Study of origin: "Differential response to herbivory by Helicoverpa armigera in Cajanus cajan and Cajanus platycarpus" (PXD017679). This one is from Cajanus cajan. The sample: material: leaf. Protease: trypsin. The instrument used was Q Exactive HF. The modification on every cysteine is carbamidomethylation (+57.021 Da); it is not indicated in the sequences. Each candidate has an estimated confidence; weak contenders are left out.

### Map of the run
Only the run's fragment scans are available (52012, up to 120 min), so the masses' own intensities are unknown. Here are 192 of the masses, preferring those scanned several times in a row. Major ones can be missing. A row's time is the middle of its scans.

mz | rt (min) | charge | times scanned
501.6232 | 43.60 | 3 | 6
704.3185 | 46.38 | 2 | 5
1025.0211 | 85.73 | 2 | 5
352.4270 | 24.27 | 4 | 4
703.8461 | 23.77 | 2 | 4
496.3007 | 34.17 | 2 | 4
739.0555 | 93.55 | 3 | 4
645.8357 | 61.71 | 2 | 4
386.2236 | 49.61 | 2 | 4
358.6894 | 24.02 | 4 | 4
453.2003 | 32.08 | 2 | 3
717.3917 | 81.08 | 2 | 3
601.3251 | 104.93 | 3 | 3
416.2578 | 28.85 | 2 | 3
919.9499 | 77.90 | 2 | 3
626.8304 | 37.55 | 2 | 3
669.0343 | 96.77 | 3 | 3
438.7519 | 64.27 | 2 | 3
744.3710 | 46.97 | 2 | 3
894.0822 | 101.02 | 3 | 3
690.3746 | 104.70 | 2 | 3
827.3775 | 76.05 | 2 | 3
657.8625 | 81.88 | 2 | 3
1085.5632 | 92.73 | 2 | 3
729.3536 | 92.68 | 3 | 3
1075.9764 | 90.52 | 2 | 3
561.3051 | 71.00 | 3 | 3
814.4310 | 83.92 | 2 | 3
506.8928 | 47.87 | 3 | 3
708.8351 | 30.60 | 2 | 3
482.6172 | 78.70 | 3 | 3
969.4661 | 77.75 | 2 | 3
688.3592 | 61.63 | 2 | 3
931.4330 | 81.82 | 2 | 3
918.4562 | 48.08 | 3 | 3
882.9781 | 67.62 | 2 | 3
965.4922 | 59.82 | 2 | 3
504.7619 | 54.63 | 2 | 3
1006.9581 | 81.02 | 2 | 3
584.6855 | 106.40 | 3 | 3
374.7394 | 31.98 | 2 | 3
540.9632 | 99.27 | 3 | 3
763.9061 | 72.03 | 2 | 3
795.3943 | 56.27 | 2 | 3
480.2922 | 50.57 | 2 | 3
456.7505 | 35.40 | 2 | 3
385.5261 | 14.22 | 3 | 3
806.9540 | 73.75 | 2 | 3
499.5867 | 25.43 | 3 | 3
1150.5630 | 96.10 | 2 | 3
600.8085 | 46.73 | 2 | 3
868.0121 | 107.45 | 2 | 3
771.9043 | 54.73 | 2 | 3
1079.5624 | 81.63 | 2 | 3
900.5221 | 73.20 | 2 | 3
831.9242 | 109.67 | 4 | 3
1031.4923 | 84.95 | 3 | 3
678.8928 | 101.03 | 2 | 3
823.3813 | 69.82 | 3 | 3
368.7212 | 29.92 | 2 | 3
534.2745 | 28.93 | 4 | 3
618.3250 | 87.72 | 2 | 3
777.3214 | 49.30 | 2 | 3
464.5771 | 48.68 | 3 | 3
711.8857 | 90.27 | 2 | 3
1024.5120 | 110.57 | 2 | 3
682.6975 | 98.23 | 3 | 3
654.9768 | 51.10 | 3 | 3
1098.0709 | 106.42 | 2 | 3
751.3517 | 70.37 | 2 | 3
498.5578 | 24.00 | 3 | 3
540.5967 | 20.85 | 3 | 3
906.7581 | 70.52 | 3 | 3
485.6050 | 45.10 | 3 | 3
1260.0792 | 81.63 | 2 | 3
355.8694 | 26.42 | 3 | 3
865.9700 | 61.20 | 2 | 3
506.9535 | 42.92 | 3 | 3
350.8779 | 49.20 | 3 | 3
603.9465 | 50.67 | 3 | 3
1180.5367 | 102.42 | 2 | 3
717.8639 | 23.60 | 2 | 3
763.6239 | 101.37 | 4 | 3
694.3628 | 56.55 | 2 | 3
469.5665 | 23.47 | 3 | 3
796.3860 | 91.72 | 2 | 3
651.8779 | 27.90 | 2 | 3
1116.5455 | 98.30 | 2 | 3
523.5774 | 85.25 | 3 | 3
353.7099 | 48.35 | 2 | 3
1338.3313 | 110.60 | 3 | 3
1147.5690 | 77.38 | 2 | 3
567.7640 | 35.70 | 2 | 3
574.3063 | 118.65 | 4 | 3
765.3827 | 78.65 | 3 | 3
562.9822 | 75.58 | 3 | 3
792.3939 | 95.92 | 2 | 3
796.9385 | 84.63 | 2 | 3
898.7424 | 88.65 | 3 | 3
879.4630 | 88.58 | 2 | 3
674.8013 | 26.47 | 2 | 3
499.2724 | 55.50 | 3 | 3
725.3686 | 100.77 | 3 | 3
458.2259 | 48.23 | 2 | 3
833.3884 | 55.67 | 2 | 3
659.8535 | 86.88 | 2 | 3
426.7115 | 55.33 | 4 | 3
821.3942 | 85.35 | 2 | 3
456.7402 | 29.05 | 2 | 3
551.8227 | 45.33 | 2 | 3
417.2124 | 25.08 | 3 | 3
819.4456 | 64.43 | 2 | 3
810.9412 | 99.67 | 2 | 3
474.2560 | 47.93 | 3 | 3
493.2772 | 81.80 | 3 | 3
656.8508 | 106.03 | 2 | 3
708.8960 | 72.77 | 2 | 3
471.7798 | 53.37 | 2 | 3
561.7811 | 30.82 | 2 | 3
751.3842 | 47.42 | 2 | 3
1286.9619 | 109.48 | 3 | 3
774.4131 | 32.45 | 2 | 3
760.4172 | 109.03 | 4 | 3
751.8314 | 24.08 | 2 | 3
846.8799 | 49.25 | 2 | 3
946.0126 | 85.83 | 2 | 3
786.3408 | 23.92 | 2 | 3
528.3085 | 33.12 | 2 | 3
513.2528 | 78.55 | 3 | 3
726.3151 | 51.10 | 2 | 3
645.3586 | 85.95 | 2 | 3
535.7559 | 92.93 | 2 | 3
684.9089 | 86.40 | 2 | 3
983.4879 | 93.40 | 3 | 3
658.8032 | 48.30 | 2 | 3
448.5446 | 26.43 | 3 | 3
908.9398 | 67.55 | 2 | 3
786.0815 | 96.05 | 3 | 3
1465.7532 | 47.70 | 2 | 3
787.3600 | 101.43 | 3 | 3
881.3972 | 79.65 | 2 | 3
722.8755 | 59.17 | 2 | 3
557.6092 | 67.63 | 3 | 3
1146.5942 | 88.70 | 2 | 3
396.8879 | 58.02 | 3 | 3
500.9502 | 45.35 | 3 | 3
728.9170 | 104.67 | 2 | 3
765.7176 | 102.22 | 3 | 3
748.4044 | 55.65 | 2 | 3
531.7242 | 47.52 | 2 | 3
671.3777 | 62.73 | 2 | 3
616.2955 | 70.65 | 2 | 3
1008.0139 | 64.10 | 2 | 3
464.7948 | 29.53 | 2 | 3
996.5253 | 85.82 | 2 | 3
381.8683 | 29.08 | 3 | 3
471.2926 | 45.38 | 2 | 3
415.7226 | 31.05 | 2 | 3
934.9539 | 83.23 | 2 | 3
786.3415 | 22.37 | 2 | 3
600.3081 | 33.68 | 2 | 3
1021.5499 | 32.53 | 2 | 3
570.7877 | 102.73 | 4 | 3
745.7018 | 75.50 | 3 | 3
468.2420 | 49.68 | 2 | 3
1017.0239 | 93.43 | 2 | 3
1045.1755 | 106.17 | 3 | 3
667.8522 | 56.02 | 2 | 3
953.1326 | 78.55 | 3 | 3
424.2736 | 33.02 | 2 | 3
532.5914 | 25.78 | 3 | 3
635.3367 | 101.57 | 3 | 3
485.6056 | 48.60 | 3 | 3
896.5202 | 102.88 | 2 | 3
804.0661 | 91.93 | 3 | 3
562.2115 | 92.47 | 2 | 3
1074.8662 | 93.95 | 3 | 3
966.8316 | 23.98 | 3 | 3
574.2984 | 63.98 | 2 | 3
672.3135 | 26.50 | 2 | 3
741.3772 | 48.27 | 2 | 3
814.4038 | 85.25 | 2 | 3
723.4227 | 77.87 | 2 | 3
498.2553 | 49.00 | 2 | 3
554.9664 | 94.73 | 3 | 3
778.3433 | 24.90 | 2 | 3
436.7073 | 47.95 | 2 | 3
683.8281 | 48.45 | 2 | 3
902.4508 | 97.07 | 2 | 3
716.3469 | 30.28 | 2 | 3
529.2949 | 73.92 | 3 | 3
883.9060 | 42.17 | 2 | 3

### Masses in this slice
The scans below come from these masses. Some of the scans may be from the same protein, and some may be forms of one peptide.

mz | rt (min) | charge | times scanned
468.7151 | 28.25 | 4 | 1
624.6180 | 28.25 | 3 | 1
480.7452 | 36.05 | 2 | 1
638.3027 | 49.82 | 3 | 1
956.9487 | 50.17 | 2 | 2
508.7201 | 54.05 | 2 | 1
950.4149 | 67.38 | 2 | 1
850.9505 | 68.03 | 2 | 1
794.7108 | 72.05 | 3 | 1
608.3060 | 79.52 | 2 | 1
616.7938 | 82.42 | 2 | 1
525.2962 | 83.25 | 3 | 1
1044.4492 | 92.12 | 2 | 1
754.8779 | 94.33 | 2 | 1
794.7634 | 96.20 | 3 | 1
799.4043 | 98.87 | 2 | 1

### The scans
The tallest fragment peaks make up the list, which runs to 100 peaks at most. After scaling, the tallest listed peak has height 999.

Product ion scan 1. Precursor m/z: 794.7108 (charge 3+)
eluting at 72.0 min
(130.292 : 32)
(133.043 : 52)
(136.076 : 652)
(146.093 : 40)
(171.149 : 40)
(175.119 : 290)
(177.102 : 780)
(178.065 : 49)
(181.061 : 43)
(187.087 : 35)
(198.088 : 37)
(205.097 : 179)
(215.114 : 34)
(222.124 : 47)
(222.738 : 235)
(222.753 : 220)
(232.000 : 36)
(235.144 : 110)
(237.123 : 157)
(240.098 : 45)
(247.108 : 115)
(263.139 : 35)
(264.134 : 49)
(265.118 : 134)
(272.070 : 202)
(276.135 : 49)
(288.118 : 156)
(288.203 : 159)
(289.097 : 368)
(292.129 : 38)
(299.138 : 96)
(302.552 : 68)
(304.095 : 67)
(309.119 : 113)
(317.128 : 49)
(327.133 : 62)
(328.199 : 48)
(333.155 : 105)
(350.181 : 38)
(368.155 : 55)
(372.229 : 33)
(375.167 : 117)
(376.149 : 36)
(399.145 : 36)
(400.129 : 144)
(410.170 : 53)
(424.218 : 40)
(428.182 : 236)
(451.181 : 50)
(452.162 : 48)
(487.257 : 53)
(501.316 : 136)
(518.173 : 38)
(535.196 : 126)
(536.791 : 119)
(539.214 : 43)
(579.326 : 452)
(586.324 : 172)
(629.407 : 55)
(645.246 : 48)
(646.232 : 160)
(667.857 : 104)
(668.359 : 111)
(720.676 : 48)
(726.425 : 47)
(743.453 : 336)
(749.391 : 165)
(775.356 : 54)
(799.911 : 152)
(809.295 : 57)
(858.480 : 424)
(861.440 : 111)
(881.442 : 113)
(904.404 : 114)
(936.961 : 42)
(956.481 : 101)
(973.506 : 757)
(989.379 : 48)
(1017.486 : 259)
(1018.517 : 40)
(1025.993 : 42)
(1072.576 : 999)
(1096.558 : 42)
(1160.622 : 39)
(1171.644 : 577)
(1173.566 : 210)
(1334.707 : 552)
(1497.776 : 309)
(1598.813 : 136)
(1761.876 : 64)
Candidates:
* GFQCQYTYYVVDDNKNVLR 99%
From: 4-alpha-glucanotransferase (KK1_018699, A0A151TAL8)
Explained peaks:
133.04,Imm-C(cam)
136.08,Imm-Y
175.12,y1+
177.10,a2+
187.09,b2-H2O+
205.10,b2+
235.14,int YV-CO
237.12,int YT-CO
247.11,int YT-H2O
263.14,int YV
264.13,int QY-CO
265.12,int YT
276.14,int FQ
288.20,y2+
289.10,int QC
292.13,int QY
299.14,int YY-CO
327.13,int YY
333.16,b3+
372.23,y6++
410.17,int YTY-H2O
428.18,int YTY
452.16,int CQY
487.26,y8++
501.32,y4+
536.79,y9++
586.32,y10++
629.41,y5+
667.86,y11++
668.36,y11++ 13C
726.43,y6-NH3+
743.45,y6+
749.39,y12++
799.91,y13++
858.48,y7+
881.44,y14++
936.96,y15-NH3++
956.48,y8-NH3+
973.51,y8+
1072.58,y9+
1171.64,y10+
1334.71,y11+
1497.78,y12+
1598.81,y13+
1761.88,y14+

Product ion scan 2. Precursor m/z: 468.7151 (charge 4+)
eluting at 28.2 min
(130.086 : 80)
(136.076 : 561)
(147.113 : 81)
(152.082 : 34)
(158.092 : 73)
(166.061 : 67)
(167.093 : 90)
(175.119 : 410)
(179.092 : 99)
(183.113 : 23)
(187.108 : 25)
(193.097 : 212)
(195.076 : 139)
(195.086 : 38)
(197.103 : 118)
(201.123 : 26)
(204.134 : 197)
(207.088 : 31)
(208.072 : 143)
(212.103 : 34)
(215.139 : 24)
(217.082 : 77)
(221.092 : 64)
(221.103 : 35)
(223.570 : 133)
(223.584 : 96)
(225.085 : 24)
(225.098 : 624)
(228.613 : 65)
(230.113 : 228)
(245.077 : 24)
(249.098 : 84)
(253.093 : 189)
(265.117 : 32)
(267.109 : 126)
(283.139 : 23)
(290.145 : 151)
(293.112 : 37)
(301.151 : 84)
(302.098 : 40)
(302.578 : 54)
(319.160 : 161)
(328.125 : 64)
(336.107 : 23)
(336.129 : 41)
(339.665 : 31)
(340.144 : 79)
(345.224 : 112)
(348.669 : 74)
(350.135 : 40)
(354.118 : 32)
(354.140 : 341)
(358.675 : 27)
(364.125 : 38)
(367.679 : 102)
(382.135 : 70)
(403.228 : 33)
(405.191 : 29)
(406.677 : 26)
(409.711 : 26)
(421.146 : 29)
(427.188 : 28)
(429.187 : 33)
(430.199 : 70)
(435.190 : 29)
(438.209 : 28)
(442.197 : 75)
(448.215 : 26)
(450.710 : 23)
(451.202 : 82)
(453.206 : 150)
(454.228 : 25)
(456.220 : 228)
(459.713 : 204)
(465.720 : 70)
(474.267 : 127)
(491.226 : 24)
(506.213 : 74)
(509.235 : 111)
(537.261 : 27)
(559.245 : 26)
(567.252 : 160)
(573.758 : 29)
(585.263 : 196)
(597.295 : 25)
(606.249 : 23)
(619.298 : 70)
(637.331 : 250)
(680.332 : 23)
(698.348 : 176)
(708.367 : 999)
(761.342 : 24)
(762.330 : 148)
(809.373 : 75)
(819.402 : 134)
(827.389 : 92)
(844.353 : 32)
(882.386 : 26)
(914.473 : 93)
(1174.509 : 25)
Candidates:
* SHEVKDEGYEIEHDGK 99%
From: protein-serine/threonine phosphatase (KK1_030679, A0A151RYM1)
Explained peaks:
130.09,y1-NH3+
136.08,Imm-Y
147.11,y1+
187.11,y2-NH3+
197.10,a2+
204.13,y2+
207.09,b2-H2O+
225.10,b2+
228.61,y4++
301.15,y3-H2O+
302.10,int DEG
319.16,y3+
336.13,b3-H2O+
339.67,b6-H2O++
348.67,b6++
350.14,int EGY
354.14,b3+
364.13,int EHD-H2O
382.14,int EHD
405.19,y7-H2O++
438.21,y4-H2O+
453.21,b4+
456.22,y4+
509.24,int EIEH
567.25,y5-H2O+
585.26,y5+
680.33,y6-H2O+
698.35,y6+
809.37,y7-H2O+
827.39,y7+
1174.51,b10+

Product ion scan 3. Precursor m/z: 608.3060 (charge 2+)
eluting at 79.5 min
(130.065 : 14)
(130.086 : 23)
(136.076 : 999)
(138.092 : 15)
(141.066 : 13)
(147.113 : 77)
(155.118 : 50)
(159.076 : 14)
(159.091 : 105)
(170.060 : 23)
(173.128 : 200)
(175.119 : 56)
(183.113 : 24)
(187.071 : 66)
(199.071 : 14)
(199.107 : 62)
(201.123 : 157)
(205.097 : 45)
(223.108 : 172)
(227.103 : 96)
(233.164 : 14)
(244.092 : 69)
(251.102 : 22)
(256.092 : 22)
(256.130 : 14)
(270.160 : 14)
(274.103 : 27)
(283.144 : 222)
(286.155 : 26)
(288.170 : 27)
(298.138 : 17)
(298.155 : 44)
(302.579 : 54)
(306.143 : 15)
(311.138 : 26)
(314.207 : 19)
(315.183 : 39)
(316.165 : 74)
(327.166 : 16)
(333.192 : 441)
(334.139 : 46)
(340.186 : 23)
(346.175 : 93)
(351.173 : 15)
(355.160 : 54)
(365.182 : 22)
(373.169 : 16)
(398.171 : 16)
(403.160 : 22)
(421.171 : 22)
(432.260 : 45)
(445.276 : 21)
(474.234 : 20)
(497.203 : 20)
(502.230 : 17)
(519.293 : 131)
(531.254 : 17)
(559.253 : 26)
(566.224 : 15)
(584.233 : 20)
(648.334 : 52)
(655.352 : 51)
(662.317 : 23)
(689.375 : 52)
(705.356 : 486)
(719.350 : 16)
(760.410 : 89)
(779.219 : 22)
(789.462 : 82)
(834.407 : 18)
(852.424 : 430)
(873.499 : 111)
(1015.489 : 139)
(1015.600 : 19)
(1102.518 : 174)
Candidates:
* LSYFGESVWK 99%
From: 4-alpha-glucanotransferase (KK1_018699, A0A151TAL8)
Explained peaks:
130.09,y1-NH3+
136.08,Imm-Y
147.11,y1+
159.08,int GE-CO
159.09,Imm-W
173.13,a2+
183.11,b2-H2O+
187.07,int GE
201.12,b2+
205.10,int FG
223.11,int SY-CO
251.10,int SY
256.09,int GES-H2O
274.10,int GES
283.14,int YF-CO
286.16,int VW
311.14,int YF
315.18,y2-H2O+
316.17,y2-NH3+
333.19,y2+
334.14,int FGE
346.18,b3-H2O+
373.17,int GESV
398.17,int SYF
421.17,int FGES
432.26,y3+
497.20,int YFGE
502.23,int ESVW
519.29,y4+
648.33,y5+
705.36,y6+
834.41,y7-H2O+
852.42,y7+
1015.49,y8+
1102.52,y9+

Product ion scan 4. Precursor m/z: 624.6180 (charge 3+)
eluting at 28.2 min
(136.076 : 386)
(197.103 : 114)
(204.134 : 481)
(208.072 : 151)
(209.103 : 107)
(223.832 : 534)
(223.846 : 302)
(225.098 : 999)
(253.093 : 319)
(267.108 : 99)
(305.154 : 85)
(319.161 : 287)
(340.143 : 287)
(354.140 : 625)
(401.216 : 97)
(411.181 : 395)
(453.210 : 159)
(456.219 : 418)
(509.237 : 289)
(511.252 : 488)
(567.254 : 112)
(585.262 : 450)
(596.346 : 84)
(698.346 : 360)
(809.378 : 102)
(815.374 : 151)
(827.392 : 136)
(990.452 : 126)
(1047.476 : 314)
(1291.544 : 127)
Same neutral mass as scan 2, at another charge and at about the same time. Recurring here: that scan's b3+, b4+, y2+, y3+, y4+, y5+, y6+ and y7+.
Candidates:
* SHEVKDEGYEIEHDGK 99%
From: protein-serine/threonine phosphatase (KK1_030679, A0A151RYM1)
Explained peaks:
136.08,Imm-Y
197.10,a2+
204.13,y2+
225.10,b2+
253.09,int HD
267.11,int HE
319.16,y3+
354.14,b3+
453.21,b4+
456.22,y4+
509.24,int EIEH
567.25,y5-H2O+
585.26,y5+
698.35,y6+
809.38,y7-H2O+
815.37,y14-H2O++
827.39,y7+
990.45,y8+
1047.48,y9+
1291.54,y11+

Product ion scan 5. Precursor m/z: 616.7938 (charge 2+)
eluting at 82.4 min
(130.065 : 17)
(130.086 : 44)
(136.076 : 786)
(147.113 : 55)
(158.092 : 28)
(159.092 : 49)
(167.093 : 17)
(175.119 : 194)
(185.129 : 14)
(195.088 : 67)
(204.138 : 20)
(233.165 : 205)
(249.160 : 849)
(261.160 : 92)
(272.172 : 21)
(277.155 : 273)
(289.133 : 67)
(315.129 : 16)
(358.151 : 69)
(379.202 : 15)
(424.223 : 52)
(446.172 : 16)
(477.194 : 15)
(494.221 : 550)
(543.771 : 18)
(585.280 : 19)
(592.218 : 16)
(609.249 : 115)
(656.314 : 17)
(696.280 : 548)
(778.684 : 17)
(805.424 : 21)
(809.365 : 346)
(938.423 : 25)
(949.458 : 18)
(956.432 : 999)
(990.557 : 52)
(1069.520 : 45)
Candidates:
* YIFLSDGMMR 99%
From: 4-alpha-glucanotransferase (KK1_018699, A0A151TAL8)
Explained peaks:
136.08,Imm-Y
158.09,y1-NH3+
175.12,y1+
233.17,int IF-CO
249.16,a2+
261.16,int IF
277.16,b2+
289.13,y2-NH3+
424.22,b3+
477.19,y4-NH3+
494.22,y4+
592.22,y5-NH3+
609.25,y5+
696.28,y6+
809.37,y7+
938.42,y8-H2O+
956.43,y8+
1069.52,y9+

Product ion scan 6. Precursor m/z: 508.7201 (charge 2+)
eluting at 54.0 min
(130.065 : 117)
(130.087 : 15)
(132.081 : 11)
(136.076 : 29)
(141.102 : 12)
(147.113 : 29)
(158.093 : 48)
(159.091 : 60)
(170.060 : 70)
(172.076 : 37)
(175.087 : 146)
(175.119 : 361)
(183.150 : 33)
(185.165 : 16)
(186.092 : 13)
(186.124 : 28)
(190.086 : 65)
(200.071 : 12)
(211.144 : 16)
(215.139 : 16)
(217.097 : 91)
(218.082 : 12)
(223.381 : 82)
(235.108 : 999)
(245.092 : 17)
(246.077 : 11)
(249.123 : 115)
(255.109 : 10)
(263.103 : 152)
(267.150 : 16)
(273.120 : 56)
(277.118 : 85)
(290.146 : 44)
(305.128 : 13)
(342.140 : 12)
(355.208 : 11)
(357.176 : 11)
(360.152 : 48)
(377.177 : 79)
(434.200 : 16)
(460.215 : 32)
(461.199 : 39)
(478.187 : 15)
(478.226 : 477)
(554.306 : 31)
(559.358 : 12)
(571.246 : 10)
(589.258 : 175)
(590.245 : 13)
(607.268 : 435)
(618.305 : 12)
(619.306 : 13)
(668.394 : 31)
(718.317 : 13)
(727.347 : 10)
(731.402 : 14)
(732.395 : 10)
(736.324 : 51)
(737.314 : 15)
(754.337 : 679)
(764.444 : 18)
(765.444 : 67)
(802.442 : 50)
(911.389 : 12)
Candidates:
* DFFETSDR 99%
From: 4-alpha-glucanotransferase (KK1_018699, A0A151TAL8)
Explained peaks:
158.09,y1-NH3+
175.12,y1+
235.11,a2+
245.09,b2-H2O+
249.12,int FE-CO
263.10,b2+
273.12,y2-NH3+
277.12,int FE
290.15,y2+
360.15,y3-NH3+
377.18,y3+
460.22,y4-H2O+
461.20,y4-NH3+
478.23,y4+
589.26,y5-H2O+
590.25,y5-NH3+
607.27,y5+
736.32,y6-H2O+
737.31,y6-NH3+
754.34,y6+

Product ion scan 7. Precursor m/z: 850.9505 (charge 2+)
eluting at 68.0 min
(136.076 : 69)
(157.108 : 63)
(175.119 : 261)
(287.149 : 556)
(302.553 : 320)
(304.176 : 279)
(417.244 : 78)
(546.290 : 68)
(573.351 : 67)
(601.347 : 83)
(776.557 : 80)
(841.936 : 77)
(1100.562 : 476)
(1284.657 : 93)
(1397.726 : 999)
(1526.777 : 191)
Candidates:
* FRPSIPLSQEELER 90%
From: 4-alpha-glucanotransferase (KK1_018699, A0A151TAL8)
Explained peaks:
157.11,y1-H2O+
175.12,y1+
287.15,b2-NH3+
304.18,b2+
417.24,y3+
546.29,y4+
573.35,a5+
601.35,b5+
841.94,precursor-H2O++
1100.56,y9+
1284.66,b11+
1397.73,b12+
1526.78,b13+

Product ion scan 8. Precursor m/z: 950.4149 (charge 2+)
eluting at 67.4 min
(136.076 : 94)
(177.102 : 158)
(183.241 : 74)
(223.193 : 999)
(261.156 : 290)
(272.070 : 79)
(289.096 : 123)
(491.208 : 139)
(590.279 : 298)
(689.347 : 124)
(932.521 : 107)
Against scan 1, this peptide measures about 482.30 Da lighter. Moved by the same mass: scan 1's y6+ to 261.16 (y2+ here), y8+ to 491.21 (y4+ here), y9+ to 590.28 (y5+ here), y10+ to 689.35 (y6+ here).
Candidates:
* GFQCQYTYYVVDDNK 90%
From: 4-alpha-glucanotransferase (KK1_018699, A0A151TAL8)
Explained peaks:
136.08,Imm-Y
177.10,a2+
261.16,y2+
289.10,int QC
491.21,y4+
590.28,y5+
689.35,y6+

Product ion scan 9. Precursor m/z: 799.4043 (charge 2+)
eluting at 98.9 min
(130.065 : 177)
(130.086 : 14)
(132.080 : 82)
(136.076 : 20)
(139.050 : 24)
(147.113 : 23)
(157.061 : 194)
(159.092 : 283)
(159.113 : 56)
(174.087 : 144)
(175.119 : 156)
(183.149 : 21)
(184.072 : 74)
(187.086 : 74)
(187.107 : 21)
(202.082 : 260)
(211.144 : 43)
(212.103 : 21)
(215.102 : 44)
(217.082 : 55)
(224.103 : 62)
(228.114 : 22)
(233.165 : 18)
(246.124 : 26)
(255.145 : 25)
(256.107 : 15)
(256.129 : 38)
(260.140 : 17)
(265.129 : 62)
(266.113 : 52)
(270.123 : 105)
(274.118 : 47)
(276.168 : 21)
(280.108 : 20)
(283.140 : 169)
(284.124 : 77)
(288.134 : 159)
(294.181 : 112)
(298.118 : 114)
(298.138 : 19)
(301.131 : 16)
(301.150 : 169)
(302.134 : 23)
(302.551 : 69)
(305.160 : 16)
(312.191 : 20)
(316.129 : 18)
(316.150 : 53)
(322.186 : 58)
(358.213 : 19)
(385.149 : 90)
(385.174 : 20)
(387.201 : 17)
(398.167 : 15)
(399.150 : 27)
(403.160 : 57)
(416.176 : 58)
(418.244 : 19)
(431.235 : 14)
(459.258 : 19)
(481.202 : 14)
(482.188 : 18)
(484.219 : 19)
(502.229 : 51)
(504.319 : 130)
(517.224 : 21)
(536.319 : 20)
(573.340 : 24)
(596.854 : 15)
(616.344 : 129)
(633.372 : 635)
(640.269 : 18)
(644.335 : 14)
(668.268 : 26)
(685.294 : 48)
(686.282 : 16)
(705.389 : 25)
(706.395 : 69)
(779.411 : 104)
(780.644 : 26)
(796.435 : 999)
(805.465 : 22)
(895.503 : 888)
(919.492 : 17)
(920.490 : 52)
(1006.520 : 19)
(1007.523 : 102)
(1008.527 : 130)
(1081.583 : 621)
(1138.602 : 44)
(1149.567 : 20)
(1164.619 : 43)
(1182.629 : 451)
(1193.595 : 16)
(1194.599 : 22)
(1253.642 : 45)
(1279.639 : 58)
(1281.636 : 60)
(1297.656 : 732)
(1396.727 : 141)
Candidates:
* NSVDTWVYPTLFR 99%
From: 4-alpha-glucanotransferase (KK1_018699, A0A151TAL8)
Explained peaks:
136.08,Imm-Y
159.09,Imm-W
159.11,int SV-CO
174.09,a2+
175.12,y1+
184.07,b2-H2O+
187.11,int SV
202.08,b2+
215.10,int VD
217.08,int DT
260.14,int TW-CO
270.12,int TW-H2O
283.14,b3-H2O+
284.12,b3-NH3+
288.13,int TW
298.14,int VDT-H2O
301.15,b3+
302.13,int SVD
305.16,y2-NH3+
312.19,int PTL
316.15,int VDT
322.19,y2+
387.20,int TWV
398.17,b4-H2O+
399.15,b4-NH3+
416.18,b4+
418.24,y3-NH3+
459.26,int PTLF
502.23,int VDTW
517.22,b5+
536.32,y4+
616.34,y5-NH3+
633.37,y5+
685.29,b6-H2O+
686.28,b6-NH3+
779.41,y6-NH3+
796.44,y6+
895.50,y7+
1081.58,y8+
1164.62,y9-H2O+
1182.63,y9+
1279.64,y10-H2O+
1297.66,y10+
1396.73,y11+
Probable co-eluting peptide: EWSWSDVSNPIFK, charge 2, m/z 797.88; its peaks: y1+ 147.11, y2+ 294.18, b2+ 316.13, b3+ 403.16, y4+ 504.32, y6+ 705.39, y8+ 919.49, y9+ 1006.52

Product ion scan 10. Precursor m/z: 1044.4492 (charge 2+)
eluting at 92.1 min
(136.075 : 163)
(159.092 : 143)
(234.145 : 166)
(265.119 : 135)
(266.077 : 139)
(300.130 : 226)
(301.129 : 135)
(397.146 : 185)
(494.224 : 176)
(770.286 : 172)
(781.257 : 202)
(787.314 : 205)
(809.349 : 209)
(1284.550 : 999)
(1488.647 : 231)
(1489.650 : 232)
Candidates:
* NGQNWGFPTYNWEEMSK 90%
From: 4-alpha-glucanotransferase (KK1_018699, A0A151TAL8)
Explained peaks:
136.08,Imm-Y
159.09,Imm-W
234.15,y2+
265.12,int TY
300.13,b3+
301.13,int NW
397.15,b4-NH3+
494.22,y4+
787.31,b7-NH3+
809.35,y6+
1284.55,y10+
1488.65,y12+
1489.65,y12+ 13C

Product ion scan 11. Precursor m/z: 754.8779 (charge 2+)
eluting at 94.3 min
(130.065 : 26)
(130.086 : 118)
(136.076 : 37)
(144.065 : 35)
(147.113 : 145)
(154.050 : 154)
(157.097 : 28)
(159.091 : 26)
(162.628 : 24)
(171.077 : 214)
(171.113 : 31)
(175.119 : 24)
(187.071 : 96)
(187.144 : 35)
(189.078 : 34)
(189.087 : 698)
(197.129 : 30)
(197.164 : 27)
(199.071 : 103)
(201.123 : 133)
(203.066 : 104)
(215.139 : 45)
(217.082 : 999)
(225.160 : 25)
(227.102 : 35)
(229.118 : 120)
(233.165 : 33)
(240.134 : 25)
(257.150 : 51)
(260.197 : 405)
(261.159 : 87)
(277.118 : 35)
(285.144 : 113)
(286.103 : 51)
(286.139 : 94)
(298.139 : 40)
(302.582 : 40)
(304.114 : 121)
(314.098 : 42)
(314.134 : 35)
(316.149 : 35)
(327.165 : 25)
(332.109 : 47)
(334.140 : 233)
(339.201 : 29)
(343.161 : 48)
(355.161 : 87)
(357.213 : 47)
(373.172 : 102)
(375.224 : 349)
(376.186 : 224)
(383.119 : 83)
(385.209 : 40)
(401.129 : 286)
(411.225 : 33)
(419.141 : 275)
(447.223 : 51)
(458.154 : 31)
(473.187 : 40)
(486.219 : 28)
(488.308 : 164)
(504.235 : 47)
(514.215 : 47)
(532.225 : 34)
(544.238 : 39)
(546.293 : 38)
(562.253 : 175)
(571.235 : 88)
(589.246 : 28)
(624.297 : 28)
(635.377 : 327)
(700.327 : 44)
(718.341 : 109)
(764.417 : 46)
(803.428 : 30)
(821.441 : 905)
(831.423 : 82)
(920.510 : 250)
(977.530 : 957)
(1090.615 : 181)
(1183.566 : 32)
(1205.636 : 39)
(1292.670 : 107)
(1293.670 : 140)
Candidates:
* SESDLGVGEFLDLK 99%
From: 4-alpha-glucanotransferase (KK1_018699, A0A151TAL8)
Explained peaks:
130.09,y1-NH3+
147.11,y1+
157.10,int GV
171.11,int LG
187.07,int GE
189.09,a2+
199.07,b2-H2O+
201.12,int DL-CO
203.07,int SD
217.08,b2+
229.12,int DL
233.17,int FL-CO
260.20,y2+
261.16,int FL
277.12,int EF
286.10,b3-H2O+
286.14,int DLG
298.14,int SDL-H2O
304.11,b3+
314.10,int ESD-H2O
316.15,int SDL
332.11,int ESD
334.14,int GEF
343.16,int GVGE
357.21,y3-H2O+
373.17,int SDLG
375.22,y3+
376.19,int FLD
385.21,int DLGV
401.13,b4-H2O+
411.23,y7++
419.14,b4+
447.22,int GEFL
488.31,y4+
514.22,b5-H2O+
532.23,b5+
571.24,b6-H2O+
589.25,b6+
635.38,y5+
764.42,y6+
803.43,y7-H2O+
821.44,y7+
920.51,y8+
977.53,y9+
1090.62,y10+
1205.64,y11+
1292.67,y12+
1293.67,y12+ 13C

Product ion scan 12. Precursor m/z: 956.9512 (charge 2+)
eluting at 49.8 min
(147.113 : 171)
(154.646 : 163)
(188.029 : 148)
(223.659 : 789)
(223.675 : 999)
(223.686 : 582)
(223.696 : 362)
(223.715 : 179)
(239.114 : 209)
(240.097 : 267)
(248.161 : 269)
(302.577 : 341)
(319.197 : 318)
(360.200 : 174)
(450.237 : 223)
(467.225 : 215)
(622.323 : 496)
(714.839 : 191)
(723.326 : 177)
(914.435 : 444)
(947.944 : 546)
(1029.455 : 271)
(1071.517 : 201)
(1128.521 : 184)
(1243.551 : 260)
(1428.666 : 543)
Candidates:
* QQLDGKDVDYEATMATK 99%
From: 4-alpha-glucanotransferase (KK1_018699, A0A151TAL8)
Explained peaks:
147.11,y1+
239.11,b2-H2O+
240.10,b2-NH3+
248.16,y2+
319.20,y3+
450.24,y4+
467.23,b4-H2O+
622.32,y6+
714.84,y13++
723.33,b13-H2O++
914.44,y8+
947.94,precursor-H2O++
1029.46,y9+
1128.52,y10+
1243.55,y11+
1428.67,y13+

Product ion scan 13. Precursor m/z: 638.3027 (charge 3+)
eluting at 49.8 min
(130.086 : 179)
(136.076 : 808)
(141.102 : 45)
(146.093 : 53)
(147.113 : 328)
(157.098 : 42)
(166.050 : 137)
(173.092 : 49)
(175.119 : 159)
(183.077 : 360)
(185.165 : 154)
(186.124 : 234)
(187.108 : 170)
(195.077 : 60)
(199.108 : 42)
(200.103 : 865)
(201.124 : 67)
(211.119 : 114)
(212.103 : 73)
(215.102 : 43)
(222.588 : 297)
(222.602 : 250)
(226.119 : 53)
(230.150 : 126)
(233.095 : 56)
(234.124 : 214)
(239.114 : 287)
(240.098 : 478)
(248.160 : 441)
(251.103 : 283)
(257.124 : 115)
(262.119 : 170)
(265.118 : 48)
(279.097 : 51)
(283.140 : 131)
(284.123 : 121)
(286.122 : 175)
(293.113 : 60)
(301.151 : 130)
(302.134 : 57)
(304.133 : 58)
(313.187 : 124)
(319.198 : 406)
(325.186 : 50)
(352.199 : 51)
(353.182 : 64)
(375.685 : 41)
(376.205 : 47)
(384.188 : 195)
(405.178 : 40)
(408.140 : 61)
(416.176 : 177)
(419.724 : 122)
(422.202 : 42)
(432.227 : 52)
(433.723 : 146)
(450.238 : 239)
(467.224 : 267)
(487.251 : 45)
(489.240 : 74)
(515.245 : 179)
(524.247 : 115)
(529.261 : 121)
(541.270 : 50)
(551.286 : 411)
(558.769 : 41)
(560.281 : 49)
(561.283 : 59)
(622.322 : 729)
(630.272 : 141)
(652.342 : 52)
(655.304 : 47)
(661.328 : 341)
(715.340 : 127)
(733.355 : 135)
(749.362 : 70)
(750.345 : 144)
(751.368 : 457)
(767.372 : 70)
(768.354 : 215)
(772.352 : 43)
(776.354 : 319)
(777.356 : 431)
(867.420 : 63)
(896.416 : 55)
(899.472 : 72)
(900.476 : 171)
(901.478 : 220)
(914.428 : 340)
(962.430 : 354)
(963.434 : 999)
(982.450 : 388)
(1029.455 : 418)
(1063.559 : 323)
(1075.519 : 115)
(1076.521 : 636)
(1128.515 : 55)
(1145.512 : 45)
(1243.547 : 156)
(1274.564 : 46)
Same neutral mass as scan 12, at another charge and at about the same time. The peaks in common include scan 12's y2+, y3+, y4+, y6+, y8+, y9+, y10+ and y11+.
Candidates:
* QQLDGKDVDYEATMATK 99%
From: 4-alpha-glucanotransferase (KK1_018699, A0A151TAL8)
Explained peaks:
130.09,y1-NH3+
136.08,Imm-Y
147.11,y1+
173.09,int AT
186.12,int GK
187.11,int DV-CO
215.10,int DV
230.15,y2-H2O+
233.10,int TM
239.11,b2-H2O+
240.10,b2-NH3+
248.16,y2+
251.10,int DY-CO
257.12,b2+
265.12,int YE-CO
279.10,int DY
284.12,int EAT-H2O
286.12,int ATM-H2O
293.11,int YE
301.15,int DGK
302.13,int EAT
304.13,int ATM
319.20,y3+
352.20,b3-H2O+
353.18,b3-NH3+
384.19,b7-H2O++
405.18,int TMAT
408.14,int DYE
416.18,int DGKD
432.23,y4-H2O+
433.72,b8-H2O++
450.24,y4+
467.22,b4-H2O+
524.25,b5-H2O+
551.29,y5+
622.32,y6+
652.34,b6-H2O+
733.36,y7-H2O+
751.37,y7+
767.37,b7-H2O+
768.35,b7-NH3+
772.35,y14++
867.42,b8-NH3+
896.42,y8-H2O+
914.43,y8+
982.45,b9-NH3+
1029.46,y9+
1128.52,y10+
1145.51,b10-NH3+
1243.55,y11+
1274.56,b11-NH3+

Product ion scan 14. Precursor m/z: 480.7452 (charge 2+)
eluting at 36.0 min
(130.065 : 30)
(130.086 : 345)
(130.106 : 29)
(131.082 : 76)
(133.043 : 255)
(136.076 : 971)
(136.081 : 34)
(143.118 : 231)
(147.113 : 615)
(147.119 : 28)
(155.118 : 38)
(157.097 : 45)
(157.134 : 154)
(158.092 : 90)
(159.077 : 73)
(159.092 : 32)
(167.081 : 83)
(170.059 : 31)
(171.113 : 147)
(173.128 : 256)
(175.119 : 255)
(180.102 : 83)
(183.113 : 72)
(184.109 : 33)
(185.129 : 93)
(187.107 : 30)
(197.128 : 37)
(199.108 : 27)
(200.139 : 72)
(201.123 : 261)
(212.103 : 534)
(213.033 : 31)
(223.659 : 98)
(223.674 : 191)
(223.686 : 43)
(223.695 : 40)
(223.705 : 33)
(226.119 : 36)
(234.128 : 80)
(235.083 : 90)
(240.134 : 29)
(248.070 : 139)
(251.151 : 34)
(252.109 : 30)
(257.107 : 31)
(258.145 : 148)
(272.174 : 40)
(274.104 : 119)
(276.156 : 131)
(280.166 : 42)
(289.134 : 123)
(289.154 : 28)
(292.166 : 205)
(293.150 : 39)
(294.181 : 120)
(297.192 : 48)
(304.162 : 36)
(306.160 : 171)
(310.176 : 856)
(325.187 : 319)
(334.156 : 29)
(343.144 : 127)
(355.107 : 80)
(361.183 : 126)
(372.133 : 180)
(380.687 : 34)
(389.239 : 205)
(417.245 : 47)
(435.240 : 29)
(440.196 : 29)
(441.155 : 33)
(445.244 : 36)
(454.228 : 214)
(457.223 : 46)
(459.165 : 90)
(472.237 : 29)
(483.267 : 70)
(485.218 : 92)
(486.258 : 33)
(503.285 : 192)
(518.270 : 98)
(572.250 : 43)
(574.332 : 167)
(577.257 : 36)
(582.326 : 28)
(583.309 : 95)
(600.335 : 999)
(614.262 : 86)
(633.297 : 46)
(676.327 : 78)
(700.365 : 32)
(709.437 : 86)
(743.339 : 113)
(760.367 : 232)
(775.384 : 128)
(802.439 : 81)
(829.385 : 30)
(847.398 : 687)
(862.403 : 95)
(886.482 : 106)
Candidates:
* ISCPNIEK 99%
From: 4-alpha-glucanotransferase (KK1_018699, A0A151TAL8)
Explained peaks:
130.09,y1-NH3+
133.04,Imm-C(cam)
147.11,y1+
173.13,a2+
183.11,b2-H2O+
201.12,b2+
258.15,y2-H2O+
276.16,y2+
325.19,int PNI
343.14,b3-H2O+
372.13,int CPN
380.69,y6++
389.24,y3+
440.20,b4-H2O+
454.23,int PNIE
459.17,int SCPN
485.22,int CPNI
486.26,y4-NH3+
503.29,y4+
572.25,b5+
582.33,y5-H2O+
583.31,y5-NH3+
600.34,y5+
743.34,y6-NH3+
760.37,y6+
829.39,y7-H2O+
847.40,y7+

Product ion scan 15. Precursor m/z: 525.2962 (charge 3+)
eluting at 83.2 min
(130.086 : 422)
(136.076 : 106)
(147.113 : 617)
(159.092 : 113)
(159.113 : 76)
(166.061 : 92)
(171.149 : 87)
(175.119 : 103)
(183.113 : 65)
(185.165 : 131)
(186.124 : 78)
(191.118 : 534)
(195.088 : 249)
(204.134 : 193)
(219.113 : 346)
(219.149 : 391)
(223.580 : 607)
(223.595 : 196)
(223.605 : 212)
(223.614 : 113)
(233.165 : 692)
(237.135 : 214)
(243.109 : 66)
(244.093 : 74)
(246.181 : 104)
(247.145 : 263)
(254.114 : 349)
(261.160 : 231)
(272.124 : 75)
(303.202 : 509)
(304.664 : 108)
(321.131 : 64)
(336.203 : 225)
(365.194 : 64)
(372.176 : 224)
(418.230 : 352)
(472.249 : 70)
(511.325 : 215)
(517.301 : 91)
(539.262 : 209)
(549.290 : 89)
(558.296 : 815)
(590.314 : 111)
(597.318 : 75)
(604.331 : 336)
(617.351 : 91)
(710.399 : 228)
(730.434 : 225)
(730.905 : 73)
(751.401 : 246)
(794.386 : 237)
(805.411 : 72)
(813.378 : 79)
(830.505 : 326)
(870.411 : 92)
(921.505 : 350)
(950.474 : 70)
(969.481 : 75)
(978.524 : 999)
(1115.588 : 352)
Candidates:
* IFVVHGGLFSVDGVK 99%
From: protein-serine/threonine phosphatase (KK1_030679, A0A151RYM1)
Explained peaks:
130.09,y1-NH3+
147.11,y1+
195.09,int HG
219.15,int FV-CO
233.17,a2+
237.14,int VH
246.18,y2+
247.15,int FV
261.16,b2+
272.12,int VDG
303.20,y3+
336.20,int VVH
365.19,int HGGL
418.23,y4+
517.30,y5+
549.29,y11-H2O++
558.30,y11++
604.33,y6+
710.40,b7+
730.91,y14++
751.40,y7+
921.51,y9+
978.52,y10+
1115.59,y11+

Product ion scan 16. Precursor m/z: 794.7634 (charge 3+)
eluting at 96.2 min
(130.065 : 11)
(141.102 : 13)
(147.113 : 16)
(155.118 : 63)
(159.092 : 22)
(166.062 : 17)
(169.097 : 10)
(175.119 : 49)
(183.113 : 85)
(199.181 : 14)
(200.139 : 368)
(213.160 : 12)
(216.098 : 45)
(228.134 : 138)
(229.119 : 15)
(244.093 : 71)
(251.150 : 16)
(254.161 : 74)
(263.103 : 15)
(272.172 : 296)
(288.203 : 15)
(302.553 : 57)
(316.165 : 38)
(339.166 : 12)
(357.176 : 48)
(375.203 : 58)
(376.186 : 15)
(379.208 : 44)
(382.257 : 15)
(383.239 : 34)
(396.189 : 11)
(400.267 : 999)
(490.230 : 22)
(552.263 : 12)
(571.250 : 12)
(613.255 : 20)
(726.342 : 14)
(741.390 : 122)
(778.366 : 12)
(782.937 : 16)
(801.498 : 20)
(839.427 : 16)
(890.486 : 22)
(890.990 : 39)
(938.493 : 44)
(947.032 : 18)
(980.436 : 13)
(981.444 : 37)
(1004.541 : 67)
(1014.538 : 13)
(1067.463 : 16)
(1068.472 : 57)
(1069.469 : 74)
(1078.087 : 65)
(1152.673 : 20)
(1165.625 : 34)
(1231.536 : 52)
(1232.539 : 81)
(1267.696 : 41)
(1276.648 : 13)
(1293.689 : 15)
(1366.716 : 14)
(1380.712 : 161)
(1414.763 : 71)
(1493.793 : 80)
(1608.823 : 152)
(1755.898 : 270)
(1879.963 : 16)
Candidates:
* NLFDLSQNIVLIRDPEDPRK 90%
From: 4-alpha-glucanotransferase (KK1_018699, A0A151TAL8)
Explained peaks:
147.11,y1+
200.14,a2+
213.16,int IV
216.10,int SQ
228.13,b2+
229.12,int DL
254.16,int PR
263.10,int FD
375.20,b3+
376.19,int LFD
382.26,y3-H2O+
383.24,y3-NH3+
400.27,y3+
490.23,b4+
741.39,y6+
782.94,y13++
890.49,y15++
890.99,y15++ 13C
947.03,y16++
1004.54,y17++
1078.09,y18++

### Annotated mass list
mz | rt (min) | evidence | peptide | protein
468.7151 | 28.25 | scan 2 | SHEVKDEGYEIEHDGK | protein-serine/threonine phosphatase (A0A151RYM1)
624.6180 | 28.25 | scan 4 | SHEVKDEGYEIEHDGK | protein-serine/threonine phosphatase (A0A151RYM1)
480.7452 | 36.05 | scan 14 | ISCPNIEK | 4-alpha-glucanotransferase (A0A151TAL8)
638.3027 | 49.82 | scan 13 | QQLDGKDVDYEATMATK | 4-alpha-glucanotransferase (A0A151TAL8)
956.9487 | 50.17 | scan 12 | QQLDGKDVDYEATMATK | 4-alpha-glucanotransferase (A0A151TAL8)
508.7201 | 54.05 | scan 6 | DFFETSDR | 4-alpha-glucanotransferase (A0A151TAL8)
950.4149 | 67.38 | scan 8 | GFQCQYTYYVVDDNK | 4-alpha-glucanotransferase (A0A151TAL8)
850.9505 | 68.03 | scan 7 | FRPSIPLSQEELER | 4-alpha-glucanotransferase (A0A151TAL8)
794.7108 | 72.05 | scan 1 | GFQCQYTYYVVDDNKNVLR | 4-alpha-glucanotransferase (A0A151TAL8)
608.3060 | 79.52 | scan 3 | LSYFGESVWK | 4-alpha-glucanotransferase (A0A151TAL8)
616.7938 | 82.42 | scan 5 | YIFLSDGMMR | 4-alpha-glucanotransferase (A0A151TAL8)
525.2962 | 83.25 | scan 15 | IFVVHGGLFSVDGVK | protein-serine/threonine phosphatase (A0A151RYM1)
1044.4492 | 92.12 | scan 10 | NGQNWGFPTYNWEEMSK | 4-alpha-glucanotransferase (A0A151TAL8)
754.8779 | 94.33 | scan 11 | SESDLGVGEFLDLK | 4-alpha-glucanotransferase (A0A151TAL8)
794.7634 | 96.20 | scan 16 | NLFDLSQNIVLIRDPEDPRK | 4-alpha-glucanotransferase (A0A151TAL8)
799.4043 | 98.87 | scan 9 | NSVDTWVYPTLFR | 4-alpha-glucanotransferase (A0A151TAL8)

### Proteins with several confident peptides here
- Scans 1, 3, 5, 6, 7, 8, 9, 10, 11, 12, 13, 14 and 16: 12 peptides of 4-alpha-glucanotransferase (KK1_018699, A0A151TAL8). These scans cover residues 72-90, 166-173, 197-206, 256-265, 283-296, 365-381, 424-431, 498-510, 525-541, 587-600 and 678-697 of its 968 residues.
- Scans 2, 4 and 15: 2 peptides of protein-serine/threonine phosphatase (KK1_030679, A0A151RYM1). These scans cover residues 368-382 and 446-461 of its 518 residues.